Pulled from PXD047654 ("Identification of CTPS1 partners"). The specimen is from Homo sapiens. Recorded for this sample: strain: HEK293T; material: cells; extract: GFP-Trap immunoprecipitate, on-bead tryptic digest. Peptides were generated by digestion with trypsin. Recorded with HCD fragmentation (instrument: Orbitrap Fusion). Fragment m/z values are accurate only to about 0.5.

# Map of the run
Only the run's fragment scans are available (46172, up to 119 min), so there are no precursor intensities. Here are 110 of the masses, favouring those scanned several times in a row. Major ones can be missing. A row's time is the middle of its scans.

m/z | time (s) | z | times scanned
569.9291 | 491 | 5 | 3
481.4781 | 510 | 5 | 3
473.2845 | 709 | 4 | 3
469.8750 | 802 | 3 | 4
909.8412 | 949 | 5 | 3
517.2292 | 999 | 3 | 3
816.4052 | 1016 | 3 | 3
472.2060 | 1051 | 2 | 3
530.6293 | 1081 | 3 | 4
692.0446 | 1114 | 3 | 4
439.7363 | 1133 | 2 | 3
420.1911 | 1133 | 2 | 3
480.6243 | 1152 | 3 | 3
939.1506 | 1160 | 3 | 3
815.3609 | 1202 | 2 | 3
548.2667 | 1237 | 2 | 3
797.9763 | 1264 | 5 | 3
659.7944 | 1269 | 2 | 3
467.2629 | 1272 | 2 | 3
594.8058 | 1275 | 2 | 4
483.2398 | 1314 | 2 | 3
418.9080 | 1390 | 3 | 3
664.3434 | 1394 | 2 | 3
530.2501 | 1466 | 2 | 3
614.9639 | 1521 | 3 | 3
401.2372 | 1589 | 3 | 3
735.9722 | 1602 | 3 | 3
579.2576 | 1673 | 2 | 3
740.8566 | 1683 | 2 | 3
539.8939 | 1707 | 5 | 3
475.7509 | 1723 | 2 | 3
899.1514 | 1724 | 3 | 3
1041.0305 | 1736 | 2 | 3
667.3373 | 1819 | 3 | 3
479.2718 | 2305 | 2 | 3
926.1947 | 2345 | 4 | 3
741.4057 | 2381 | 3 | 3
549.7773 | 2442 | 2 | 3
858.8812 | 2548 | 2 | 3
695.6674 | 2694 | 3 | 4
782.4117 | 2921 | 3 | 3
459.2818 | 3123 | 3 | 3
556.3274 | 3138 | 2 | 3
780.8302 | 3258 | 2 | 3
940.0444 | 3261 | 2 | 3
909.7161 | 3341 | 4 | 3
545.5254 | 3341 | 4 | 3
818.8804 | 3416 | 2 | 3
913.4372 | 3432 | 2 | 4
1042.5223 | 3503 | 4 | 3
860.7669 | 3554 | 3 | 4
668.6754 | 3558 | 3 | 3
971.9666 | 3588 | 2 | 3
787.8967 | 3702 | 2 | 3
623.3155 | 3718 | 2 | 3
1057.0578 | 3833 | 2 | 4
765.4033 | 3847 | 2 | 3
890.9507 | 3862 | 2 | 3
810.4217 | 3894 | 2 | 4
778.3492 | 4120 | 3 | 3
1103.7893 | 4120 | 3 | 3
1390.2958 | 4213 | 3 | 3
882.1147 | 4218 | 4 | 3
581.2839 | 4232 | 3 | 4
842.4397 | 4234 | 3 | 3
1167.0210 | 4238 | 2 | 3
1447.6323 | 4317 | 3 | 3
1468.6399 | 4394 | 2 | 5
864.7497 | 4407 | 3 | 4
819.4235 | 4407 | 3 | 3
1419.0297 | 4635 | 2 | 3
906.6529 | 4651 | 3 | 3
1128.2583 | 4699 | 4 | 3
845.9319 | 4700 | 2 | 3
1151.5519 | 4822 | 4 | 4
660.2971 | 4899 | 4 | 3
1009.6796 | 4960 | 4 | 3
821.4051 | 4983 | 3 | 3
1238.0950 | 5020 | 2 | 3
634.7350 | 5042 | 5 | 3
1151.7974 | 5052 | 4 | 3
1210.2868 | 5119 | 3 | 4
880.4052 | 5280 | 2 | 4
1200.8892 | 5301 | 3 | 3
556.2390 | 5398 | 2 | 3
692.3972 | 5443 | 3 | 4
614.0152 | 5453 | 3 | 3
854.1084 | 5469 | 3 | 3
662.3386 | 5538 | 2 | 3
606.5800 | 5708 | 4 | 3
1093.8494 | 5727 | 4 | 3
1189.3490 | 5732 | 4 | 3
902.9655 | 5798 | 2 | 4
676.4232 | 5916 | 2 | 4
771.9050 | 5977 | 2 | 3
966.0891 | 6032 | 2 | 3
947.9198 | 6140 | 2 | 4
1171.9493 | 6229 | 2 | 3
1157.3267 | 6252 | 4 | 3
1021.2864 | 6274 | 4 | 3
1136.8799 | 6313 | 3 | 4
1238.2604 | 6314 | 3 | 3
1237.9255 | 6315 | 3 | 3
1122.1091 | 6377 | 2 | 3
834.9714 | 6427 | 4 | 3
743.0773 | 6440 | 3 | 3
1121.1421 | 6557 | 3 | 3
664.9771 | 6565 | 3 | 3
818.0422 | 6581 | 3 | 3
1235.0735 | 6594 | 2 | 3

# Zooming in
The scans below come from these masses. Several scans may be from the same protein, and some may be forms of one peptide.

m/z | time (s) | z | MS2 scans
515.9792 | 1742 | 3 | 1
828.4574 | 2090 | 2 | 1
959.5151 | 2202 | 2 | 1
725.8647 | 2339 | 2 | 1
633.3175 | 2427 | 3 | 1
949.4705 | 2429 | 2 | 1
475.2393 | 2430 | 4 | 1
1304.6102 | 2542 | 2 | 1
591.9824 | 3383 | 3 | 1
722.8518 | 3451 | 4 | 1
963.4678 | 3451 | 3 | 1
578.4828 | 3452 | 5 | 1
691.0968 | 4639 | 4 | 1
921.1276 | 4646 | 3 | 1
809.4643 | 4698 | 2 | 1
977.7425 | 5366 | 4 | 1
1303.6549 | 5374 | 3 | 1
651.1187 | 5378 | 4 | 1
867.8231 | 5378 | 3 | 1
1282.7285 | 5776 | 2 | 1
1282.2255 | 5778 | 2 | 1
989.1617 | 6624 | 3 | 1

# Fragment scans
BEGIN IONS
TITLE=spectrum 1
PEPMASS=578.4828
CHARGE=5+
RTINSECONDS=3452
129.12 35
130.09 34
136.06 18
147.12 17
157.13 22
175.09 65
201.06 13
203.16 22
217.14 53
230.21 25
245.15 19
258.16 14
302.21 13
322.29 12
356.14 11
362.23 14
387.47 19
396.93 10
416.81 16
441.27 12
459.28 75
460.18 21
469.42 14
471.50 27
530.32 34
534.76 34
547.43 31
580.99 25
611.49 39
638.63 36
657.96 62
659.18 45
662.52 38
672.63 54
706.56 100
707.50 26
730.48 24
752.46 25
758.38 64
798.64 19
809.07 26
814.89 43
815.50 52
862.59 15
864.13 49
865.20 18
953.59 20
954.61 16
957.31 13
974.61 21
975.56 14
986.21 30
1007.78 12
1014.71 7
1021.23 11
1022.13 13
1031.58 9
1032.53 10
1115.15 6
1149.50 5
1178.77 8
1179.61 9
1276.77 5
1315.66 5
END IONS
Labelled peaks:
706.56: y13^2
459.28: y4
175.09: a2
758.38: y20^3
657.96: y12^2
864.13: y23^3
814.89: y22^3
129.12: y1-H2O
530.32: y5
471.50: y13^3
230.21: y4^2
730.48: y7
203.16: b2
974.61: y9
460.18: y4 13C
147.12: y1
258.16: y2-NH3
975.56: y9 13C
362.23: y3
441.27: y4-H2O
Leading candidate: DSPFGLSFVRFHSPPDKDEAEAPSQK, confident

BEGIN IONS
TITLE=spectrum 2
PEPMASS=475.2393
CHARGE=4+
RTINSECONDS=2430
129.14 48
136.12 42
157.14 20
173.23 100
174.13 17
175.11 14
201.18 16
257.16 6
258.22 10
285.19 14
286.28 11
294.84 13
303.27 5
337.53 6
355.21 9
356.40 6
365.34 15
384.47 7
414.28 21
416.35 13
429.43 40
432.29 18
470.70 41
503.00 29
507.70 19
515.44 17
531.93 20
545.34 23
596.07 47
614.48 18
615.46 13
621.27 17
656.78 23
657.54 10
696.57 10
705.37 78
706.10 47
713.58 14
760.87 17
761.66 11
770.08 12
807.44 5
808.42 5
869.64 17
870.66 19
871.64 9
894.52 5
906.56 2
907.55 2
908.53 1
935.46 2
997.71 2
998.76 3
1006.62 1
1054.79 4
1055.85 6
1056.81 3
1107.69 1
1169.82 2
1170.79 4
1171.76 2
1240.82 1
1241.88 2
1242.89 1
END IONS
Labelled peaks:
129.14: y1-H2O
596.07: y10^2
136.12: imm Y
470.70: precursor-H2O^4
429.43: y7^2
503.00: y8^2
545.34: b4
414.28: b3-H2O
432.29: b3
285.19: b2
294.84: y4^2
257.16: a2
303.27: y2
894.52: b7
807.44: y13^2
Leading candidate: HFFLYGEFPGDERRK, confident

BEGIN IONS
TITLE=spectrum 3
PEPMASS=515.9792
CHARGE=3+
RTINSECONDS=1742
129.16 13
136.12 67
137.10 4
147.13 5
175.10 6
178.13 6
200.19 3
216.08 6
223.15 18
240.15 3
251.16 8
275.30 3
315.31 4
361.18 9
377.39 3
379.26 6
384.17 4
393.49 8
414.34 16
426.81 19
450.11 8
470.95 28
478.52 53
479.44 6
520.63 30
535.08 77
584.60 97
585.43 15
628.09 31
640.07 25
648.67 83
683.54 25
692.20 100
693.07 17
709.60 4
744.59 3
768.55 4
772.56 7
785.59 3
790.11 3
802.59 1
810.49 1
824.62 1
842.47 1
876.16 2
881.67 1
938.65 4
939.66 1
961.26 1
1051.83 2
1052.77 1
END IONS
Labelled peaks:
692.20: y13^2
584.60: y11^2
648.67: y12^2 or b6
535.08: y10^2
136.12: imm Y
478.52: b4 or y9^2
223.15: a2
361.18: b3-H2O
251.16: b2
450.11: y8^2
393.49: y7^2
379.26: b3
785.59: y7
744.59: b7-NH3
Leading candidate: YSQVLGLGGRIVRK, confident

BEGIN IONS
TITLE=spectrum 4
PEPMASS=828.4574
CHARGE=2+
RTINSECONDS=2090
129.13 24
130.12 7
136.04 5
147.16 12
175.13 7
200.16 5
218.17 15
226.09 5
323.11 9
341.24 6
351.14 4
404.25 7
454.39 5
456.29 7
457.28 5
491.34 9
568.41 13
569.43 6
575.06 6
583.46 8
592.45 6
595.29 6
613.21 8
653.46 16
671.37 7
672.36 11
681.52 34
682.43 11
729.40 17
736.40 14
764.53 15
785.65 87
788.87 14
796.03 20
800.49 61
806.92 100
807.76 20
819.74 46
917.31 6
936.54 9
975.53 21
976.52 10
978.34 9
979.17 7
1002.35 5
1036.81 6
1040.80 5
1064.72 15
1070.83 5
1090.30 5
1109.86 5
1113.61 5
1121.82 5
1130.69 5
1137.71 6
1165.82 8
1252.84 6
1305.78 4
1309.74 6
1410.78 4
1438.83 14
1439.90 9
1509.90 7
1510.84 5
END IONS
Labelled peaks:
819.74: precursor-H2O^2
681.52: b6
129.13: a1 or y1-H2O
975.53: y10
653.46: a6
218.17: y2
1064.72: b10
1438.83: b14
568.41: b5
147.16: y1
682.43: b6 13C
976.52: y10 13C
936.54: b9
1439.90: b14 13C
491.34: y5
583.46: b11^2
1165.82: b11
404.25: y4
1509.90: b15
1309.74: b13
592.45: y6
341.24: b3
1137.71: a11
1252.84: b12
569.43: b5 13C
1510.84: b15 13C
454.39: b4
Leading candidate: RALLNLPGTQTSGEAK, confident

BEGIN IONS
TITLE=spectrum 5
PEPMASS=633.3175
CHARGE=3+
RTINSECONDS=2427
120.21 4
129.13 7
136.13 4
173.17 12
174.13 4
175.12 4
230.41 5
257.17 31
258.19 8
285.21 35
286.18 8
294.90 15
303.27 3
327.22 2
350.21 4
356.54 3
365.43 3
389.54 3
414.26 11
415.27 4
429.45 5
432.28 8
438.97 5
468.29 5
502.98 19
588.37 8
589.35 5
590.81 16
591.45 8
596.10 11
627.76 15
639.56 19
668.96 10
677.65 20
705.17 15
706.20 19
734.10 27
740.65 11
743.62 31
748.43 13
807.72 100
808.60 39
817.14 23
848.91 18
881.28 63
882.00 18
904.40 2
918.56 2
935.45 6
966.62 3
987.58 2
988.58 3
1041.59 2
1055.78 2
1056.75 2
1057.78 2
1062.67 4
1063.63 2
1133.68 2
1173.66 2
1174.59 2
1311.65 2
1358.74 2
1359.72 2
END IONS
Same neutral mass as scan 2, at another charge and at about the same time. The peaks in common include that scan's b3, y2, y4^2, y7^2, y8^2, y10^2 and y13^2.
Labelled peaks:
807.72: y13^2
881.28: y14^2
285.21: b2 or y2-H2O
257.17: a2
734.10: y12^2
677.65: y11^2
502.98: y8^2
627.76: precursor-H2O^3
294.90: y4^2
414.26: b3-H2O
596.10: y10^2
588.37: y4
432.28: b3
129.13: y1-H2O
230.41: y3^2
429.45: y7^2
415.27: b3-H2O 13C
136.13: imm Y
120.21: imm F
303.27: y2
987.58: y8-NH3
1173.66: y10-NH3
1041.59: b8
1133.68: y9
1174.59: y10-NH3 13C
Leading candidate: HFFLYGEFPGDERRK, confident

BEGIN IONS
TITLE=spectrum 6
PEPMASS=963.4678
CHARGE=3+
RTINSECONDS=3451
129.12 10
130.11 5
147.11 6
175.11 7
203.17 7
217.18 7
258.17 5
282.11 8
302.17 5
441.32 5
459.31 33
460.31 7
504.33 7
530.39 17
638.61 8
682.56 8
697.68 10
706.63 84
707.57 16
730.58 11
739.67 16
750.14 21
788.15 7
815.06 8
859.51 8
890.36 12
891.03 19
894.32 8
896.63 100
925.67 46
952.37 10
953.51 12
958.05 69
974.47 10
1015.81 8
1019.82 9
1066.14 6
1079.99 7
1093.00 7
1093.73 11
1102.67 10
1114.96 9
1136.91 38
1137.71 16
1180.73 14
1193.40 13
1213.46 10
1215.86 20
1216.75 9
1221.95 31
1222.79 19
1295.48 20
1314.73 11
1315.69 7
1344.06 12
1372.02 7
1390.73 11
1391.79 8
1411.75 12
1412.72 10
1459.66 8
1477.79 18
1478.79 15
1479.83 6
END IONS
Same neutral mass as scan 1, at another charge and at about the same time. The peaks in common include that scan's b2, y1, y4, y5, y9, y13^2 and y22^3.
Labelled peaks:
706.63: y13^2
958.05: b17^2
1136.91: y20^2
459.31: y4
1221.95: y22^2
750.14: y14^2
1295.48: y23^2
1215.86: b22^2
1477.79: b13
530.39: y5
739.67: b13^2
1478.79: b13 13C
1193.40: y21^2
1411.75: y13
1344.06: y24^2
1314.73: y12
1390.73: b12
730.58: y7 or b13-H2O^2
129.12: y1-H2O or y2-H2O^2
974.47: y9
1102.67: y10
1412.72: y13 13C
1019.82: y18^2
1015.81: b18^2
815.06: y22^3
859.51: y8
282.11: b3-H2O
894.32: b16^2
1391.79: b12 13C
460.31: y4 13C
175.11: a2
1079.99: b19^2
504.33: b5
1372.02: b25^2
1315.69: y12 13C
788.15: b14^2
203.17: b2
1093.00: y19^2
147.11: y1
258.17: y2-NH3
441.32: y4-H2O
Leading candidate: DSPFGLSFVRFHSPPDKDEAEAPSQK, confident

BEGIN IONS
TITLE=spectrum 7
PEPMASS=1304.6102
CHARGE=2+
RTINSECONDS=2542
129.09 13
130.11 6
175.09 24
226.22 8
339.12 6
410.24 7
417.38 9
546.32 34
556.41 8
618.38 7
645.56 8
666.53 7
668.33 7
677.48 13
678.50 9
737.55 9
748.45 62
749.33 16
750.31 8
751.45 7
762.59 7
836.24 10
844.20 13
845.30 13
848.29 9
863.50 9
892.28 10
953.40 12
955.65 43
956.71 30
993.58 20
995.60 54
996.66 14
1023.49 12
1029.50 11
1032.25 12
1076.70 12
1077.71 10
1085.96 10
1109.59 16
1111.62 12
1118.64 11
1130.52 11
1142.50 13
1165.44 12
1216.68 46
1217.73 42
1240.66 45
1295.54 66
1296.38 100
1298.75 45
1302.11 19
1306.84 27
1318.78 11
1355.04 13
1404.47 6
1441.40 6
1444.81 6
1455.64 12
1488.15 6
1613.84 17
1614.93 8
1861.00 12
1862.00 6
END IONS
Labelled peaks:
1295.54: precursor-H2O^2
748.45: y6
995.60: b9
1240.66: b12
546.32: y4
175.09: y1
993.58: y18^2
1613.84: y15
749.33: y6 13C
996.66: b9 13C
129.09: a2
1032.25: b20^2
1861.00: b18
1455.64: y13
863.50: b8-NH3 or y7
417.38: y3
762.59: b7-NH3
1862.00: b18 13C
Leading candidate: VGHVTERTDASSASSFLDSDELER, fairly confident

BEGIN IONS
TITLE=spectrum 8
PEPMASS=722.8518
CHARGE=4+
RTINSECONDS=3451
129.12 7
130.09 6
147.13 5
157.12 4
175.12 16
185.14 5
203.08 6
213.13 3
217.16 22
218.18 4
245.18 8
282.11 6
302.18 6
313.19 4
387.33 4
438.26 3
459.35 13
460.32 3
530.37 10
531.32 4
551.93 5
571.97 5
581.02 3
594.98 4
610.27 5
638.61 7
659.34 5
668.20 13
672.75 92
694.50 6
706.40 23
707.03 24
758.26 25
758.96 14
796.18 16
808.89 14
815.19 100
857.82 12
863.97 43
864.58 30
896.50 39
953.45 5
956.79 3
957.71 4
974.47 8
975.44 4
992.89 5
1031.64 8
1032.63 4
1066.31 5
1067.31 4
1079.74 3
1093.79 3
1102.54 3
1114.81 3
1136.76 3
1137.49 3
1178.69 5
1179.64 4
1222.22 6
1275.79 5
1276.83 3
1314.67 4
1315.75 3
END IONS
Same neutral mass as scan 1, in a different charge state and at about the same time. Recurring here: that scan's y1, y4, y5, y9, y13^2, y20^3, y22^3 and y23^3.
Labelled peaks:
815.19: y22^3
863.97: y23^3
896.50: y24^3
758.26: y20^3
706.40: y13^2
175.12: a2
796.18: y21^3
808.89: y22-H2O^3
459.35: y4
857.82: y23-H2O^3
530.37: y5
974.47: y9
282.11: b3-H2O
203.08: b2
147.13: y1
659.34: y6
185.14: b2-H2O
531.32: y5 13C
1314.67: y12
975.44: y9 13C
1136.76: y20^2
460.32: y4 13C
1315.75: y12 13C
1102.54: y10
Leading candidate: DSPFGLSFVRFHSPPDKDEAEAPSQK, confident

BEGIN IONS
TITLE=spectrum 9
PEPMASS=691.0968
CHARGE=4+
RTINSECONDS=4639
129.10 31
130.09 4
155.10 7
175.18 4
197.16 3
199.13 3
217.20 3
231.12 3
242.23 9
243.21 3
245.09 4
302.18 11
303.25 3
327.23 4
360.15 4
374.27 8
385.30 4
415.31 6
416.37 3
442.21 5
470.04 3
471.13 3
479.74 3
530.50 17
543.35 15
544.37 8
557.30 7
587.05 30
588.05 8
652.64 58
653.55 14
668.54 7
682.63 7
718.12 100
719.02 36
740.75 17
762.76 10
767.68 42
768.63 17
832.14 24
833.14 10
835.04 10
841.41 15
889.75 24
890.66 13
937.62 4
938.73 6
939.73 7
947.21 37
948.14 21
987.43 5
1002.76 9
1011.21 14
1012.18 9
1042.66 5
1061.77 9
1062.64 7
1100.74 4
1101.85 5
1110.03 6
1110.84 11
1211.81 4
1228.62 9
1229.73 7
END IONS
Labelled peaks:
718.12: y12^2
652.64: y11^2
767.68: y13^2
947.21: y16^2
587.05: y10^2
889.75: y15^2
832.14: y14^2
740.75: y19^3
530.50: y9^2
543.35: b5
1011.21: y17^2
1228.62: b11
242.23: b2
1061.77: y18^2
374.27: y3
1229.73: b11 13C
557.30: y5-NH3
415.31: y7^2
1110.03: y19^2
175.18: y1
479.74: y8^2
Leading candidate: KLPGFPTQDDEVMMLTERVAEAQR, confident

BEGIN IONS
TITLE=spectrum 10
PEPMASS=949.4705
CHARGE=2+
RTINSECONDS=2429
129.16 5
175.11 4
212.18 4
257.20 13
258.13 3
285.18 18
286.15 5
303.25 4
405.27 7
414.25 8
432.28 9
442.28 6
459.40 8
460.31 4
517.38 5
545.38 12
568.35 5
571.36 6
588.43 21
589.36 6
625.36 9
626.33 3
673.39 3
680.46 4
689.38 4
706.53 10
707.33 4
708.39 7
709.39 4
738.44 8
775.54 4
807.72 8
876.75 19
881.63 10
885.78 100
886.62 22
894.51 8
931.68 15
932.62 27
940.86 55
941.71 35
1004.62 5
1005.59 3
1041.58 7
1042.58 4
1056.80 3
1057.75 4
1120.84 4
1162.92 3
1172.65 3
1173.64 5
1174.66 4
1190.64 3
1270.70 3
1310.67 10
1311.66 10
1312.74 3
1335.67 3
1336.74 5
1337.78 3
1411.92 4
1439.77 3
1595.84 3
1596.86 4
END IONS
The same neutral mass as scan 2, at another charge and at about the same time. Shared peaks include scan 2's b2, b3, b4, b7, y2 and y13^2.
Labelled peaks:
940.86: precursor-H2O^2
588.43: y4
876.75: b14^2
285.18: b2
257.20: a2
545.38: b4
1310.67: b11
1311.66: b11 13C
432.28: b3
414.25: b3-H2O
894.51: b7
807.72: y13^2
459.40: y3
1041.58: b8
708.39: b5
589.36: y4 13C
442.28: y3-NH3
571.36: y4-NH3
1173.64: y10-NH3
1336.74: y11-NH3
517.38: a4
129.16: y1-H2O
1004.62: y8
680.46: a5
1042.58: b8 13C
303.25: y2
1174.66: y10-NH3 13C
1596.86: y13-NH3
1337.78: y11-NH3 13C
1005.59: y8 13C
1172.65: y10-H2O
1190.64: y10
1335.67: y11-H2O
1439.77: b12
Leading candidate: HFFLYGEFPGDERRK, confident

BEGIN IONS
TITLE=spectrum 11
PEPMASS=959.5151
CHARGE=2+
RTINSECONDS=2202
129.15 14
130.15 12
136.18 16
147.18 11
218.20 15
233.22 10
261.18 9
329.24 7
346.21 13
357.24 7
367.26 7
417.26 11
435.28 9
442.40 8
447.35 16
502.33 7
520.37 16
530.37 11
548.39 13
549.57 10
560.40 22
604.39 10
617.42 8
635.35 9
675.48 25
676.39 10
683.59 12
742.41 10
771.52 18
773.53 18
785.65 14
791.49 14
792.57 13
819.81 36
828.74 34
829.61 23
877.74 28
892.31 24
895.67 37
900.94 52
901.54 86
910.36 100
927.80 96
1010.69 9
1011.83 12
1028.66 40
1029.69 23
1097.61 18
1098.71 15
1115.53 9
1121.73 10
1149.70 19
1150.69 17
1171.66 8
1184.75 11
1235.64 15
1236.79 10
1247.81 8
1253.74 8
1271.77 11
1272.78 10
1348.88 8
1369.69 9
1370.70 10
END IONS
Labelled peaks:
895.67: y16^2
675.48: y6
1235.64: y11
129.15: y1-H2O
683.59: b6
147.18: y1
530.37: y4-NH3
1121.73: y10
604.39: y5
1236.79: y11 13C
676.39: y6 13C
1348.88: y12
442.40: b4
Leading candidate: KALEQLNGFELAGRPM(ox)K, confident

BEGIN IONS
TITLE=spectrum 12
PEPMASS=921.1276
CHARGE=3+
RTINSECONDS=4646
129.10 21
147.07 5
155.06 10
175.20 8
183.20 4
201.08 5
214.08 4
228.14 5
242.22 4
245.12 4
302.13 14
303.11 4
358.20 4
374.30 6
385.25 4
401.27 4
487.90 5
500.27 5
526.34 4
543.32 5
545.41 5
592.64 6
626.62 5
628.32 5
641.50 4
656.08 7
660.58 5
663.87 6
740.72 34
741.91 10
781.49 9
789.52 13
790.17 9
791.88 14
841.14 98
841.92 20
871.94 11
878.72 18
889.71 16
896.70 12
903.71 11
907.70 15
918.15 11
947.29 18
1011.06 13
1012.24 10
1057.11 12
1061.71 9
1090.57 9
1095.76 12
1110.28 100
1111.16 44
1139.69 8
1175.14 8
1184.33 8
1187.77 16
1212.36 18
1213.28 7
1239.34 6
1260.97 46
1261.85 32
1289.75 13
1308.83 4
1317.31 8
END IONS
Same neutral mass as scan 9, in a different charge state and at about the same time. Shared peaks include that scan's y1, y3, y15^2, y16^2, y17^2, y18^2, y19^2 and y19^3.
Labelled peaks:
1110.28: y19^2
841.14: y22^3
1260.97: y22^2
740.72: y19^3
878.72: y23^3
947.29: y16^2
1212.36: y21^2
889.71: y15^2
1011.06: y17^2
789.52: y20^3
1061.71: y18^2
1317.31: y23^2
175.20: y1
374.30: y3
543.32: b5
214.08: a2
526.34: b5-NH3
242.22: b2
Leading candidate: KLPGFPTQDDEVMMLTERVAEAQR, confident

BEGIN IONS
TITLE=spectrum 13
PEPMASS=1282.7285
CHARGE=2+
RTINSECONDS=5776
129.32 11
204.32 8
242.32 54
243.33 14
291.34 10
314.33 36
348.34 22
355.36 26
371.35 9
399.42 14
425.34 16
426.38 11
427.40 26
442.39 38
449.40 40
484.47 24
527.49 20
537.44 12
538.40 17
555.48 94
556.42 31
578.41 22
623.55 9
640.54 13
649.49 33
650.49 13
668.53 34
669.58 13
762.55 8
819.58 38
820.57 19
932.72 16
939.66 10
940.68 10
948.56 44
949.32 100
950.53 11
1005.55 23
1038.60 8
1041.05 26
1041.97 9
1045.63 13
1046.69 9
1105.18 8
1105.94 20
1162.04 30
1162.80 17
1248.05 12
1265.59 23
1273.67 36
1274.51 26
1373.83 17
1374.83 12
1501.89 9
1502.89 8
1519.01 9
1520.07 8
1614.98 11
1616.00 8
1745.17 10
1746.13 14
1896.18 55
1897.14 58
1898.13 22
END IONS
Labelled peaks:
555.48: b5
1897.14: y19 13C
1896.18: y19
242.32: b2
948.56: y19^2
449.40: y5
819.58: y9
1273.67: precursor-H2O^2
668.53: b6
649.49: y7
556.42: b5 13C
1162.04: y23^2
1041.05: y21^2
355.36: b3
484.47: b4
1005.55: y20^2
578.41: y6
348.34: y4
527.49: a5
820.57: y9 13C
538.40: b5-NH3
1373.83: y14
932.72: b9-NH3 or y10
1045.63: y11 or b10-NH3
640.54: a6
669.58: b6 13C
1374.83: y14 13C
537.44: b5-H2O
129.32: y1-H2O
1614.98: y16
939.66: y19-H2O^2
291.34: y3
1745.17: b16
1519.01: b14
1501.89: y15
204.32: y2
1616.00: y16 13C
1502.89: y15 13C
1105.18: y22^2
762.55: y8
1520.07: b14 13C
Leading candidate: IQIEAIPLALQGRDIIGLAETGSGK via the M+1 peak, confident

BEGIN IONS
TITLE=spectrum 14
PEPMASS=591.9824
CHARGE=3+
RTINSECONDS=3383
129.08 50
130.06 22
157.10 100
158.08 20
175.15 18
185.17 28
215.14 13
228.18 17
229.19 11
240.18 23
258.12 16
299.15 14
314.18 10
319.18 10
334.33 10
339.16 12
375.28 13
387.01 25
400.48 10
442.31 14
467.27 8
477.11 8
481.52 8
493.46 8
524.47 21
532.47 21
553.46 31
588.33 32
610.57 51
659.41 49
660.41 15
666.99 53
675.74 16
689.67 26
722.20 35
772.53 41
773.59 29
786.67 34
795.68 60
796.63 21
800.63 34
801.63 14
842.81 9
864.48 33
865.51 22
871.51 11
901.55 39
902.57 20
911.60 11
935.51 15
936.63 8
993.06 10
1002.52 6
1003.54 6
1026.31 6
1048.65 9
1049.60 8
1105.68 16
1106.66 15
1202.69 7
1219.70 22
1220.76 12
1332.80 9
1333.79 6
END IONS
Labelled peaks:
157.10: a2
795.68: y14^2
666.99: y12^2
610.57: y11^2
129.08: y1-H2O
659.41: y6
772.53: y7
901.55: y8
588.33: y5
553.46: y10^2
185.17: b2
387.01: y7^2
1219.70: y11
902.57: y8 13C
1105.68: y10
660.41: y6 13C
442.31: b4
375.28: y3
1220.76: y11 13C
314.18: b3
1332.80: y12
1048.65: y9
1202.69: y11-NH3
1333.79: y12 13C
1002.52: b9
Leading candidate: ALEQLNGFELAGRPMK, confident

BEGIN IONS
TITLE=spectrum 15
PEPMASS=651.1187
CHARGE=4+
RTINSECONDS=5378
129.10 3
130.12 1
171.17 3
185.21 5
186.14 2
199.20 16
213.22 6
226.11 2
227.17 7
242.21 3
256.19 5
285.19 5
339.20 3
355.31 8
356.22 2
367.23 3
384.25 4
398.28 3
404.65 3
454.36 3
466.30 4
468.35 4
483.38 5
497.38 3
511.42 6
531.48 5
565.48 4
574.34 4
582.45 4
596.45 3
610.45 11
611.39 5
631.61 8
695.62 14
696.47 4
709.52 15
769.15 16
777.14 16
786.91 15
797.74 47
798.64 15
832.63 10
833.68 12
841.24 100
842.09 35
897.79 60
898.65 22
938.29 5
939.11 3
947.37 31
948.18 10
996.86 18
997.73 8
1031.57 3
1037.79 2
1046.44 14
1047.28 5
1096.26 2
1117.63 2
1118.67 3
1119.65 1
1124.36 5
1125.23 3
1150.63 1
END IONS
Labelled peaks:
841.24: y14^2 or b16-H2O^2
897.79: y15^2
797.74: y13^2
947.37: y16^2
996.86: y17^2
199.20: a2
769.15: y12^2
709.52: b7
1046.44: y18^2
695.62: y11^2
610.45: b6
355.31: b3
631.61: y10^2
227.17: b2
511.42: b5
531.48: y4
483.38: a5
1124.36: y20^2
611.39: b6 13C
582.45: a6
574.34: y9^2
129.10: y1-H2O
356.22: b3 13C
Leading candidate: ILQGVVVVLSGFQNPFRSELRDK, confident

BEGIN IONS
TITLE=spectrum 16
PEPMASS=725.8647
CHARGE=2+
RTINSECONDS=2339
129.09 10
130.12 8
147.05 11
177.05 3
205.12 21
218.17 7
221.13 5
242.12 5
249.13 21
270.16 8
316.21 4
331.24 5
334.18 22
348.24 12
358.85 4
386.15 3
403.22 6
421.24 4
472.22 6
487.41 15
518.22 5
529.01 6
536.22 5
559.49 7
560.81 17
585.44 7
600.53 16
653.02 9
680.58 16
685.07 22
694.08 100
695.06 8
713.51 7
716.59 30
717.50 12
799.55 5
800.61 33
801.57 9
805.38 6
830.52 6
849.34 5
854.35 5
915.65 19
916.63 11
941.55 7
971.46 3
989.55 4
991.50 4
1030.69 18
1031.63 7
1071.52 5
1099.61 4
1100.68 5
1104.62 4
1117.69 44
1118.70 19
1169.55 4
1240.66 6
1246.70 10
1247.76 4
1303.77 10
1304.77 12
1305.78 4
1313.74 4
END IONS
Labelled peaks:
1117.69: y10
800.61: y7
716.59: precursor-H2O^2
334.18: b3
205.12: b2
1118.70: y10 13C
915.65: y8
1030.69: y9
560.81: b10^2
600.53: y5
487.41: y4
1304.77: b12
147.05: y1
916.63: y8 13C
1303.77: y12
129.09: y1-H2O
1246.70: y11
801.57: y7 13C
559.49: y10^2
1031.63: y9 13C
713.51: y6
218.17: y2
403.22: b4-H2O
536.22: b5
331.24: y3
518.22: b5-H2O
1100.68: y10-NH3
1099.61: y10-H2O
421.24: b4
316.21: b3-H2O
1305.78: b12 13C
1247.76: y11 13C
177.05: a2
Leading candidate: M(ox)GESDDSILRLAK, confident

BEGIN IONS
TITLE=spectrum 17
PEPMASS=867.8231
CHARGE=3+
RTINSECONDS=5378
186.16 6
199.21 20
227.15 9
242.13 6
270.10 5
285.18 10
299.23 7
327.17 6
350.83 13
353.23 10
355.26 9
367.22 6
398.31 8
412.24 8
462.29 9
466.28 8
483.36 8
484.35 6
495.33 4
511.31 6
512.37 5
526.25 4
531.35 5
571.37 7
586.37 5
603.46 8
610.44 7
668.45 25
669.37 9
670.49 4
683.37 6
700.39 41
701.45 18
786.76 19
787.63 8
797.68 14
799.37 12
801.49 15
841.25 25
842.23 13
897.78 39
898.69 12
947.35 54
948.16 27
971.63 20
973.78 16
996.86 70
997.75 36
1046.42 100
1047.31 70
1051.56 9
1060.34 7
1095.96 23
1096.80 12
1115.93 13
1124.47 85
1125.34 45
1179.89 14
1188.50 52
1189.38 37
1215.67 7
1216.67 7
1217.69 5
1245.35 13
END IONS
Same neutral mass as scan 15, in a different charge state and at about the same time. Shared peaks include that scan's b6, y4, y13^2, y15^2, y16^2, y17^2, y18^2 and y20^2.
Labelled peaks:
1046.42: y18^2
1124.47: y20^2
996.86: y17^2
947.35: y16^2
1188.50: y21^2
897.78: y15^2
841.25: y14^2 or b16-H2O^2
1095.96: y19^2
971.63: b18^2
199.21: a2
797.68: y13^2
227.15: b2
355.26: b3
483.36: a5
412.24: b4
610.44: b6
511.31: b5
327.17: a3
531.35: y4
Leading candidate: ILQGVVVVLSGFQNPFRSELRDK, confident

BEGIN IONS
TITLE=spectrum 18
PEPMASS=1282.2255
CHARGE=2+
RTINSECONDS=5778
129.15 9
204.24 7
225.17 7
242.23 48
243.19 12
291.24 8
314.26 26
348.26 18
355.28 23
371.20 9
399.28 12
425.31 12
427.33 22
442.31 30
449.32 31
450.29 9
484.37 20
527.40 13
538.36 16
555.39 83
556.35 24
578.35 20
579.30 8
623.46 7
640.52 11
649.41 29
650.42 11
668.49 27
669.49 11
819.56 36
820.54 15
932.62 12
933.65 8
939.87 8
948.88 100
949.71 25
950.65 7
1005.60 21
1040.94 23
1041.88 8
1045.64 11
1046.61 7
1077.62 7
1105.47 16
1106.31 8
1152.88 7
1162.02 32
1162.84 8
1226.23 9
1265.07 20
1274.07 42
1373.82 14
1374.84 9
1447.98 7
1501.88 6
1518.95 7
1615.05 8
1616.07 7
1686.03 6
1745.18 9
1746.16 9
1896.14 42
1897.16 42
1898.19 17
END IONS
Labelled peaks:
948.88: y19^2
555.39: b5
242.23: b2
1896.14: y19
1897.16: y19 13C
819.56: y9
1162.02: y23^2
449.32: y5
649.41: y7
668.49: b6
556.35: b5 13C
1040.94: y21^2
355.28: b3
484.37: b4
578.35: y6
348.26: y4
1105.47: y22^2
538.36: b5-NH3
820.54: y9 13C
1373.82: y14
527.40: a5
932.62: y10 or b9-NH3
669.49: b6 13C
1045.64: y11
640.52: a6
1745.18: b16
450.29: y5 13C
129.15: y1-H2O
1374.84: y14 13C
1746.16: b16 13C
579.30: y6 13C
291.24: y3
1518.95: b14
204.24: y2
1152.88: y23-H2O^2
1046.61: y11 13C
225.17: b2-NH3
1686.03: y17
Leading candidate: IQIEAIPLALQGRDIIGLAETGSGK, confident

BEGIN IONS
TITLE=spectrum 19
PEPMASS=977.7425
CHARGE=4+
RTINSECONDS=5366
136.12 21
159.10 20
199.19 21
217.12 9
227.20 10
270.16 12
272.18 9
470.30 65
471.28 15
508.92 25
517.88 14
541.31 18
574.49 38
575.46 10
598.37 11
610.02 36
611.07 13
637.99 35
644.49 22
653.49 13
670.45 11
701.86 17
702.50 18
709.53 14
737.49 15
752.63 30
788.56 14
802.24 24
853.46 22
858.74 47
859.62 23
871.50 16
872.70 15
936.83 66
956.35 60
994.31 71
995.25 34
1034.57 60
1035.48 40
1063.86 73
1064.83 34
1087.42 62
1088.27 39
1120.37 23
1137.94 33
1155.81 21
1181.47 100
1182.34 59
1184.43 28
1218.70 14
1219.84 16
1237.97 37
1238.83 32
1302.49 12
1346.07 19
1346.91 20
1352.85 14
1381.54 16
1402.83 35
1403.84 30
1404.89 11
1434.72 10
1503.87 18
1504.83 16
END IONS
Labelled peaks:
1181.47: y21^2
994.31: y18^2
936.83: y17^2
470.30: y4
1087.42: y19^2
1034.57: b10
858.74: y15^2
1035.48: b10 13C
574.49: b11^2
1237.97: y22^2
610.02: y10^2 or b12^2
1402.83: y12
1137.94: y20^2
752.63: y13^2
1403.84: y12 13C
802.24: y14^2
853.46: b9-H2O
136.12: imm Y
199.19: a2
159.10: imm W
1346.07: y24^2 or b26^2
541.31: b5
1503.87: y13
701.86: y12^2
871.50: b9
1381.54: y25^2
1504.83: y13 13C
471.28: y4 13C
517.88: b10^2
1218.70: y10 or b12
709.53: y6-H2O
653.49: y11^2 or b13^2
1302.49: y23^2 or b25^2
598.37: y5 or b6
227.20: b2
1434.72: b14
Leading candidate: ILGQEGDASYLASEISTWDGVIVTPSEKAYEKPPEK, confident

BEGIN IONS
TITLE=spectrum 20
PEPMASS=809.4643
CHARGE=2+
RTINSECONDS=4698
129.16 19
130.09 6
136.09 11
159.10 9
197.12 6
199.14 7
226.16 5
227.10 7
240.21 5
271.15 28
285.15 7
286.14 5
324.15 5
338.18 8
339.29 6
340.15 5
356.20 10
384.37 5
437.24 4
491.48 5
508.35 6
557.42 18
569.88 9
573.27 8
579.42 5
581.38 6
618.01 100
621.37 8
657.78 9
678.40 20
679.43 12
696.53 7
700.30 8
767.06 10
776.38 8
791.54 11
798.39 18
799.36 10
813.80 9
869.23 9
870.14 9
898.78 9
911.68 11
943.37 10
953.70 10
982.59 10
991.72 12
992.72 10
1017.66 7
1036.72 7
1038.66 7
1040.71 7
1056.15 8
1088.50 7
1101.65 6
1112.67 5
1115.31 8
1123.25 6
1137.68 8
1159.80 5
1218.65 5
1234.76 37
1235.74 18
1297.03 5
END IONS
Labelled peaks:
618.01: y12^2
1234.76: y12
271.15: b3
129.16: y1-H2O
557.42: y5
1235.74: y12 13C
798.39: y8
911.68: y9
799.36: y8 13C
356.20: a4
1137.68: y11
1040.71: y10
197.12: b2-NH3
384.37: b4
Leading candidate: VNGLPPEIAAVPELAK, fairly confident

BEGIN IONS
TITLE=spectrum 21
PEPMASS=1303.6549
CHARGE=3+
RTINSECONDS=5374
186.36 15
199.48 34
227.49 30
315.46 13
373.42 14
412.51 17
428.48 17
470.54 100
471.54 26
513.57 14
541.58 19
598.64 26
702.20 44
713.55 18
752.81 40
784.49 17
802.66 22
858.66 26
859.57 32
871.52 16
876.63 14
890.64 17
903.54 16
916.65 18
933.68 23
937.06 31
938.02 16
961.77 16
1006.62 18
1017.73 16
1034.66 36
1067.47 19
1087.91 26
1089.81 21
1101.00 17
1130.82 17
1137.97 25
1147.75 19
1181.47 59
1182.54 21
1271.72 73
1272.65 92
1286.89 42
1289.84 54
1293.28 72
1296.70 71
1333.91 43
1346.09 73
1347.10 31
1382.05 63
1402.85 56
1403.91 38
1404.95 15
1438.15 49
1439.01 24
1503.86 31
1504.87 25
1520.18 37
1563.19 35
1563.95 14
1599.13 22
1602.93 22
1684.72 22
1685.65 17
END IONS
Labelled peaks:
470.54: y4
1346.09: y24^2 or b26^2
1293.28: b25-H2O^2 or y23-H2O^2
1181.47: y21^2
1402.85: y12
1438.15: y26^2
702.20: y12^2
752.81: y13^2
1403.91: y12 13C
1034.66: b10
1563.19: y28^2
199.48: a2
1503.86: y13
227.49: b2
858.66: y15^2
598.64: y5 or b6
471.54: y4 13C
1137.97: y20^2
1504.87: y13 13C
1602.93: y14
1684.72: y31^2
1089.81: y9
541.58: b5
1147.75: b11
713.55: b7
1006.62: a10
784.49: b8
412.51: b4
1130.82: b11-NH3
890.64: y7
1017.73: b10-NH3
871.52: b9
961.77: y8 or b18^2
373.42: y3
Leading candidate: ILGQEGDASYLASEISTWDGVIVTPSEKAYEKPPEK via the M+1 peak, confident

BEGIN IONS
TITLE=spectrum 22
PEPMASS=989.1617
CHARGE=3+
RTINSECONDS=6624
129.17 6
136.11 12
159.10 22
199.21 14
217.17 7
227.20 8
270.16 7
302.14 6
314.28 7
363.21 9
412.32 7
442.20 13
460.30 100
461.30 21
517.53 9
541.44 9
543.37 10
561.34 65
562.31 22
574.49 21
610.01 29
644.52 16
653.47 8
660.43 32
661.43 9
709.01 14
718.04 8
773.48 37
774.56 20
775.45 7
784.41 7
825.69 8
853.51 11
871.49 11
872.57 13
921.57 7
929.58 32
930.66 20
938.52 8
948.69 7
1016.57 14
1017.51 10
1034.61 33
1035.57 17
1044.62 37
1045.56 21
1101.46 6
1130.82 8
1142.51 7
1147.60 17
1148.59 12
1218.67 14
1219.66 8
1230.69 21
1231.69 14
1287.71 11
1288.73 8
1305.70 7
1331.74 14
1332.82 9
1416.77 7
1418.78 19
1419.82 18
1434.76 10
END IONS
Compared with scan 19, this peptide measures about 942.48 Da lighter. The peaks in common include scan 19's b2, b5, b9, b10, b11^2 and b14. Shifted by that mass: that scan's y12 to 460.30 (y4 here), y13 to 561.34 (y5 here).
Labelled peaks:
460.30: y4
561.34: y5
773.48: y7
1044.62: y10
1034.61: b10
660.43: y6
929.58: y9
610.01: b12^2
159.10: imm W
562.31: y5 13C
461.30: y4 13C
574.49: b11^2
1045.56: y10 13C
1230.69: y11
930.66: y9 13C
1418.78: y13
1419.82: y13 13C
1035.57: b10 13C
1147.60: b11
1231.69: y11 13C
199.21: a2
709.01: b14-H2O^2
1331.74: y12
1016.57: b10-H2O
1218.67: b12
872.57: y8
442.20: y4-H2O
136.11: imm Y
1148.59: b11 13C
853.51: b9-H2O
1287.71: b13-H2O
871.49: b9
1434.76: b14
543.37: y5-H2O
661.43: y6 13C
541.44: b5
363.21: y3
1332.82: y12 13C
1219.66: b12 13C
227.20: b2
1288.73: b13-H2O 13C
653.47: b13^2
718.04: b14^2
784.41: b8
1305.70: b13
1416.77: b14-H2O
412.32: b4
129.17: y1-H2O
Leading candidate: ILGQEGDASYLASEISTWDGVIVTPSEK, confident

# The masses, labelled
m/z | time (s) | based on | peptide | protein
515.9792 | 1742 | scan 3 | YSQVLGLGGRIVRK | XRCC1
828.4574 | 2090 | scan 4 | RALLNLPGTQTSGEAK | TOE1
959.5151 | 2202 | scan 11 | KALEQLNGFELAGRPM(ox)K | RBM39
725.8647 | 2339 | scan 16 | M(ox)GESDDSILRLAK | RPS21
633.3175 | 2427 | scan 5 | HFFLYGEFPGDERRK | XRCC1
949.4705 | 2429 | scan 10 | HFFLYGEFPGDERRK | XRCC1
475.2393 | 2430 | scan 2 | HFFLYGEFPGDERRK | XRCC1
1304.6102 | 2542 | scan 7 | VGHVTERTDASSASSFLDSDELER | RBM39
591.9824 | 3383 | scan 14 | ALEQLNGFELAGRPMK | RBM39
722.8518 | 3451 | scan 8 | DSPFGLSFVRFHSPPDKDEAEAPSQK | XRCC1
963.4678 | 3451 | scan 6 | DSPFGLSFVRFHSPPDKDEAEAPSQK | XRCC1
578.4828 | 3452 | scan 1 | DSPFGLSFVRFHSPPDKDEAEAPSQK | XRCC1
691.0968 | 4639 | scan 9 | KLPGFPTQDDEVMMLTERVAEAQR | DDX47
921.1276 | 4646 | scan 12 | KLPGFPTQDDEVMMLTERVAEAQR | DDX47
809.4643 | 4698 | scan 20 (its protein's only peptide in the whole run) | VNGLPPEIAAVPELAK | TGS1 (rests on one peptide)
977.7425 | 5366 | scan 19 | ILGQEGDASYLASEISTWDGVIVTPSEKAYEKPPEK | ILF2
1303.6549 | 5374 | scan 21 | ILGQEGDASYLASEISTWDGVIVTPSEKAYEKPPEK via the M+1 peak | ILF2
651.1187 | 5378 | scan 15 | ILQGVVVVLSGFQNPFRSELRDK | XRCC1
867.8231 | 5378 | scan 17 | ILQGVVVVLSGFQNPFRSELRDK | XRCC1
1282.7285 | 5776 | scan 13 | IQIEAIPLALQGRDIIGLAETGSGK via the M+1 peak | DDX47
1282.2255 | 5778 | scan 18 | IQIEAIPLALQGRDIIGLAETGSGK | DDX47
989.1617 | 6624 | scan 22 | ILGQEGDASYLASEISTWDGVIVTPSEK | ILF2

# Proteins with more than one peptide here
- Scans 1, 2, 3, 5, 6, 8, 10, 15 and 17: 4 peptides of DNA repair protein XRCC1 (XRCC1, P18887). These scans cover residues 139-164, 319-341, 370-383 and 547-561 of its 633 residues.
- Scans 7, 11 and 14: 3 peptides of RNA-binding protein 39 (RBM39, Q14498). These scans cover residues 306-346 of its 530 residues.
- Scans 9, 12, 13 and 18: 2 peptides of Probable ATP-dependent RNA helicase DDX47 (DDX47, Q9H0S4). These scans cover residues 50-74 and 385-408 of its 455 residues.
- Scans 19, 21 and 22: 2 peptides of Interleukin enhancer-binding factor 2 (ILF2, Q12905). These scans cover residues 329-364 of its 390 residues.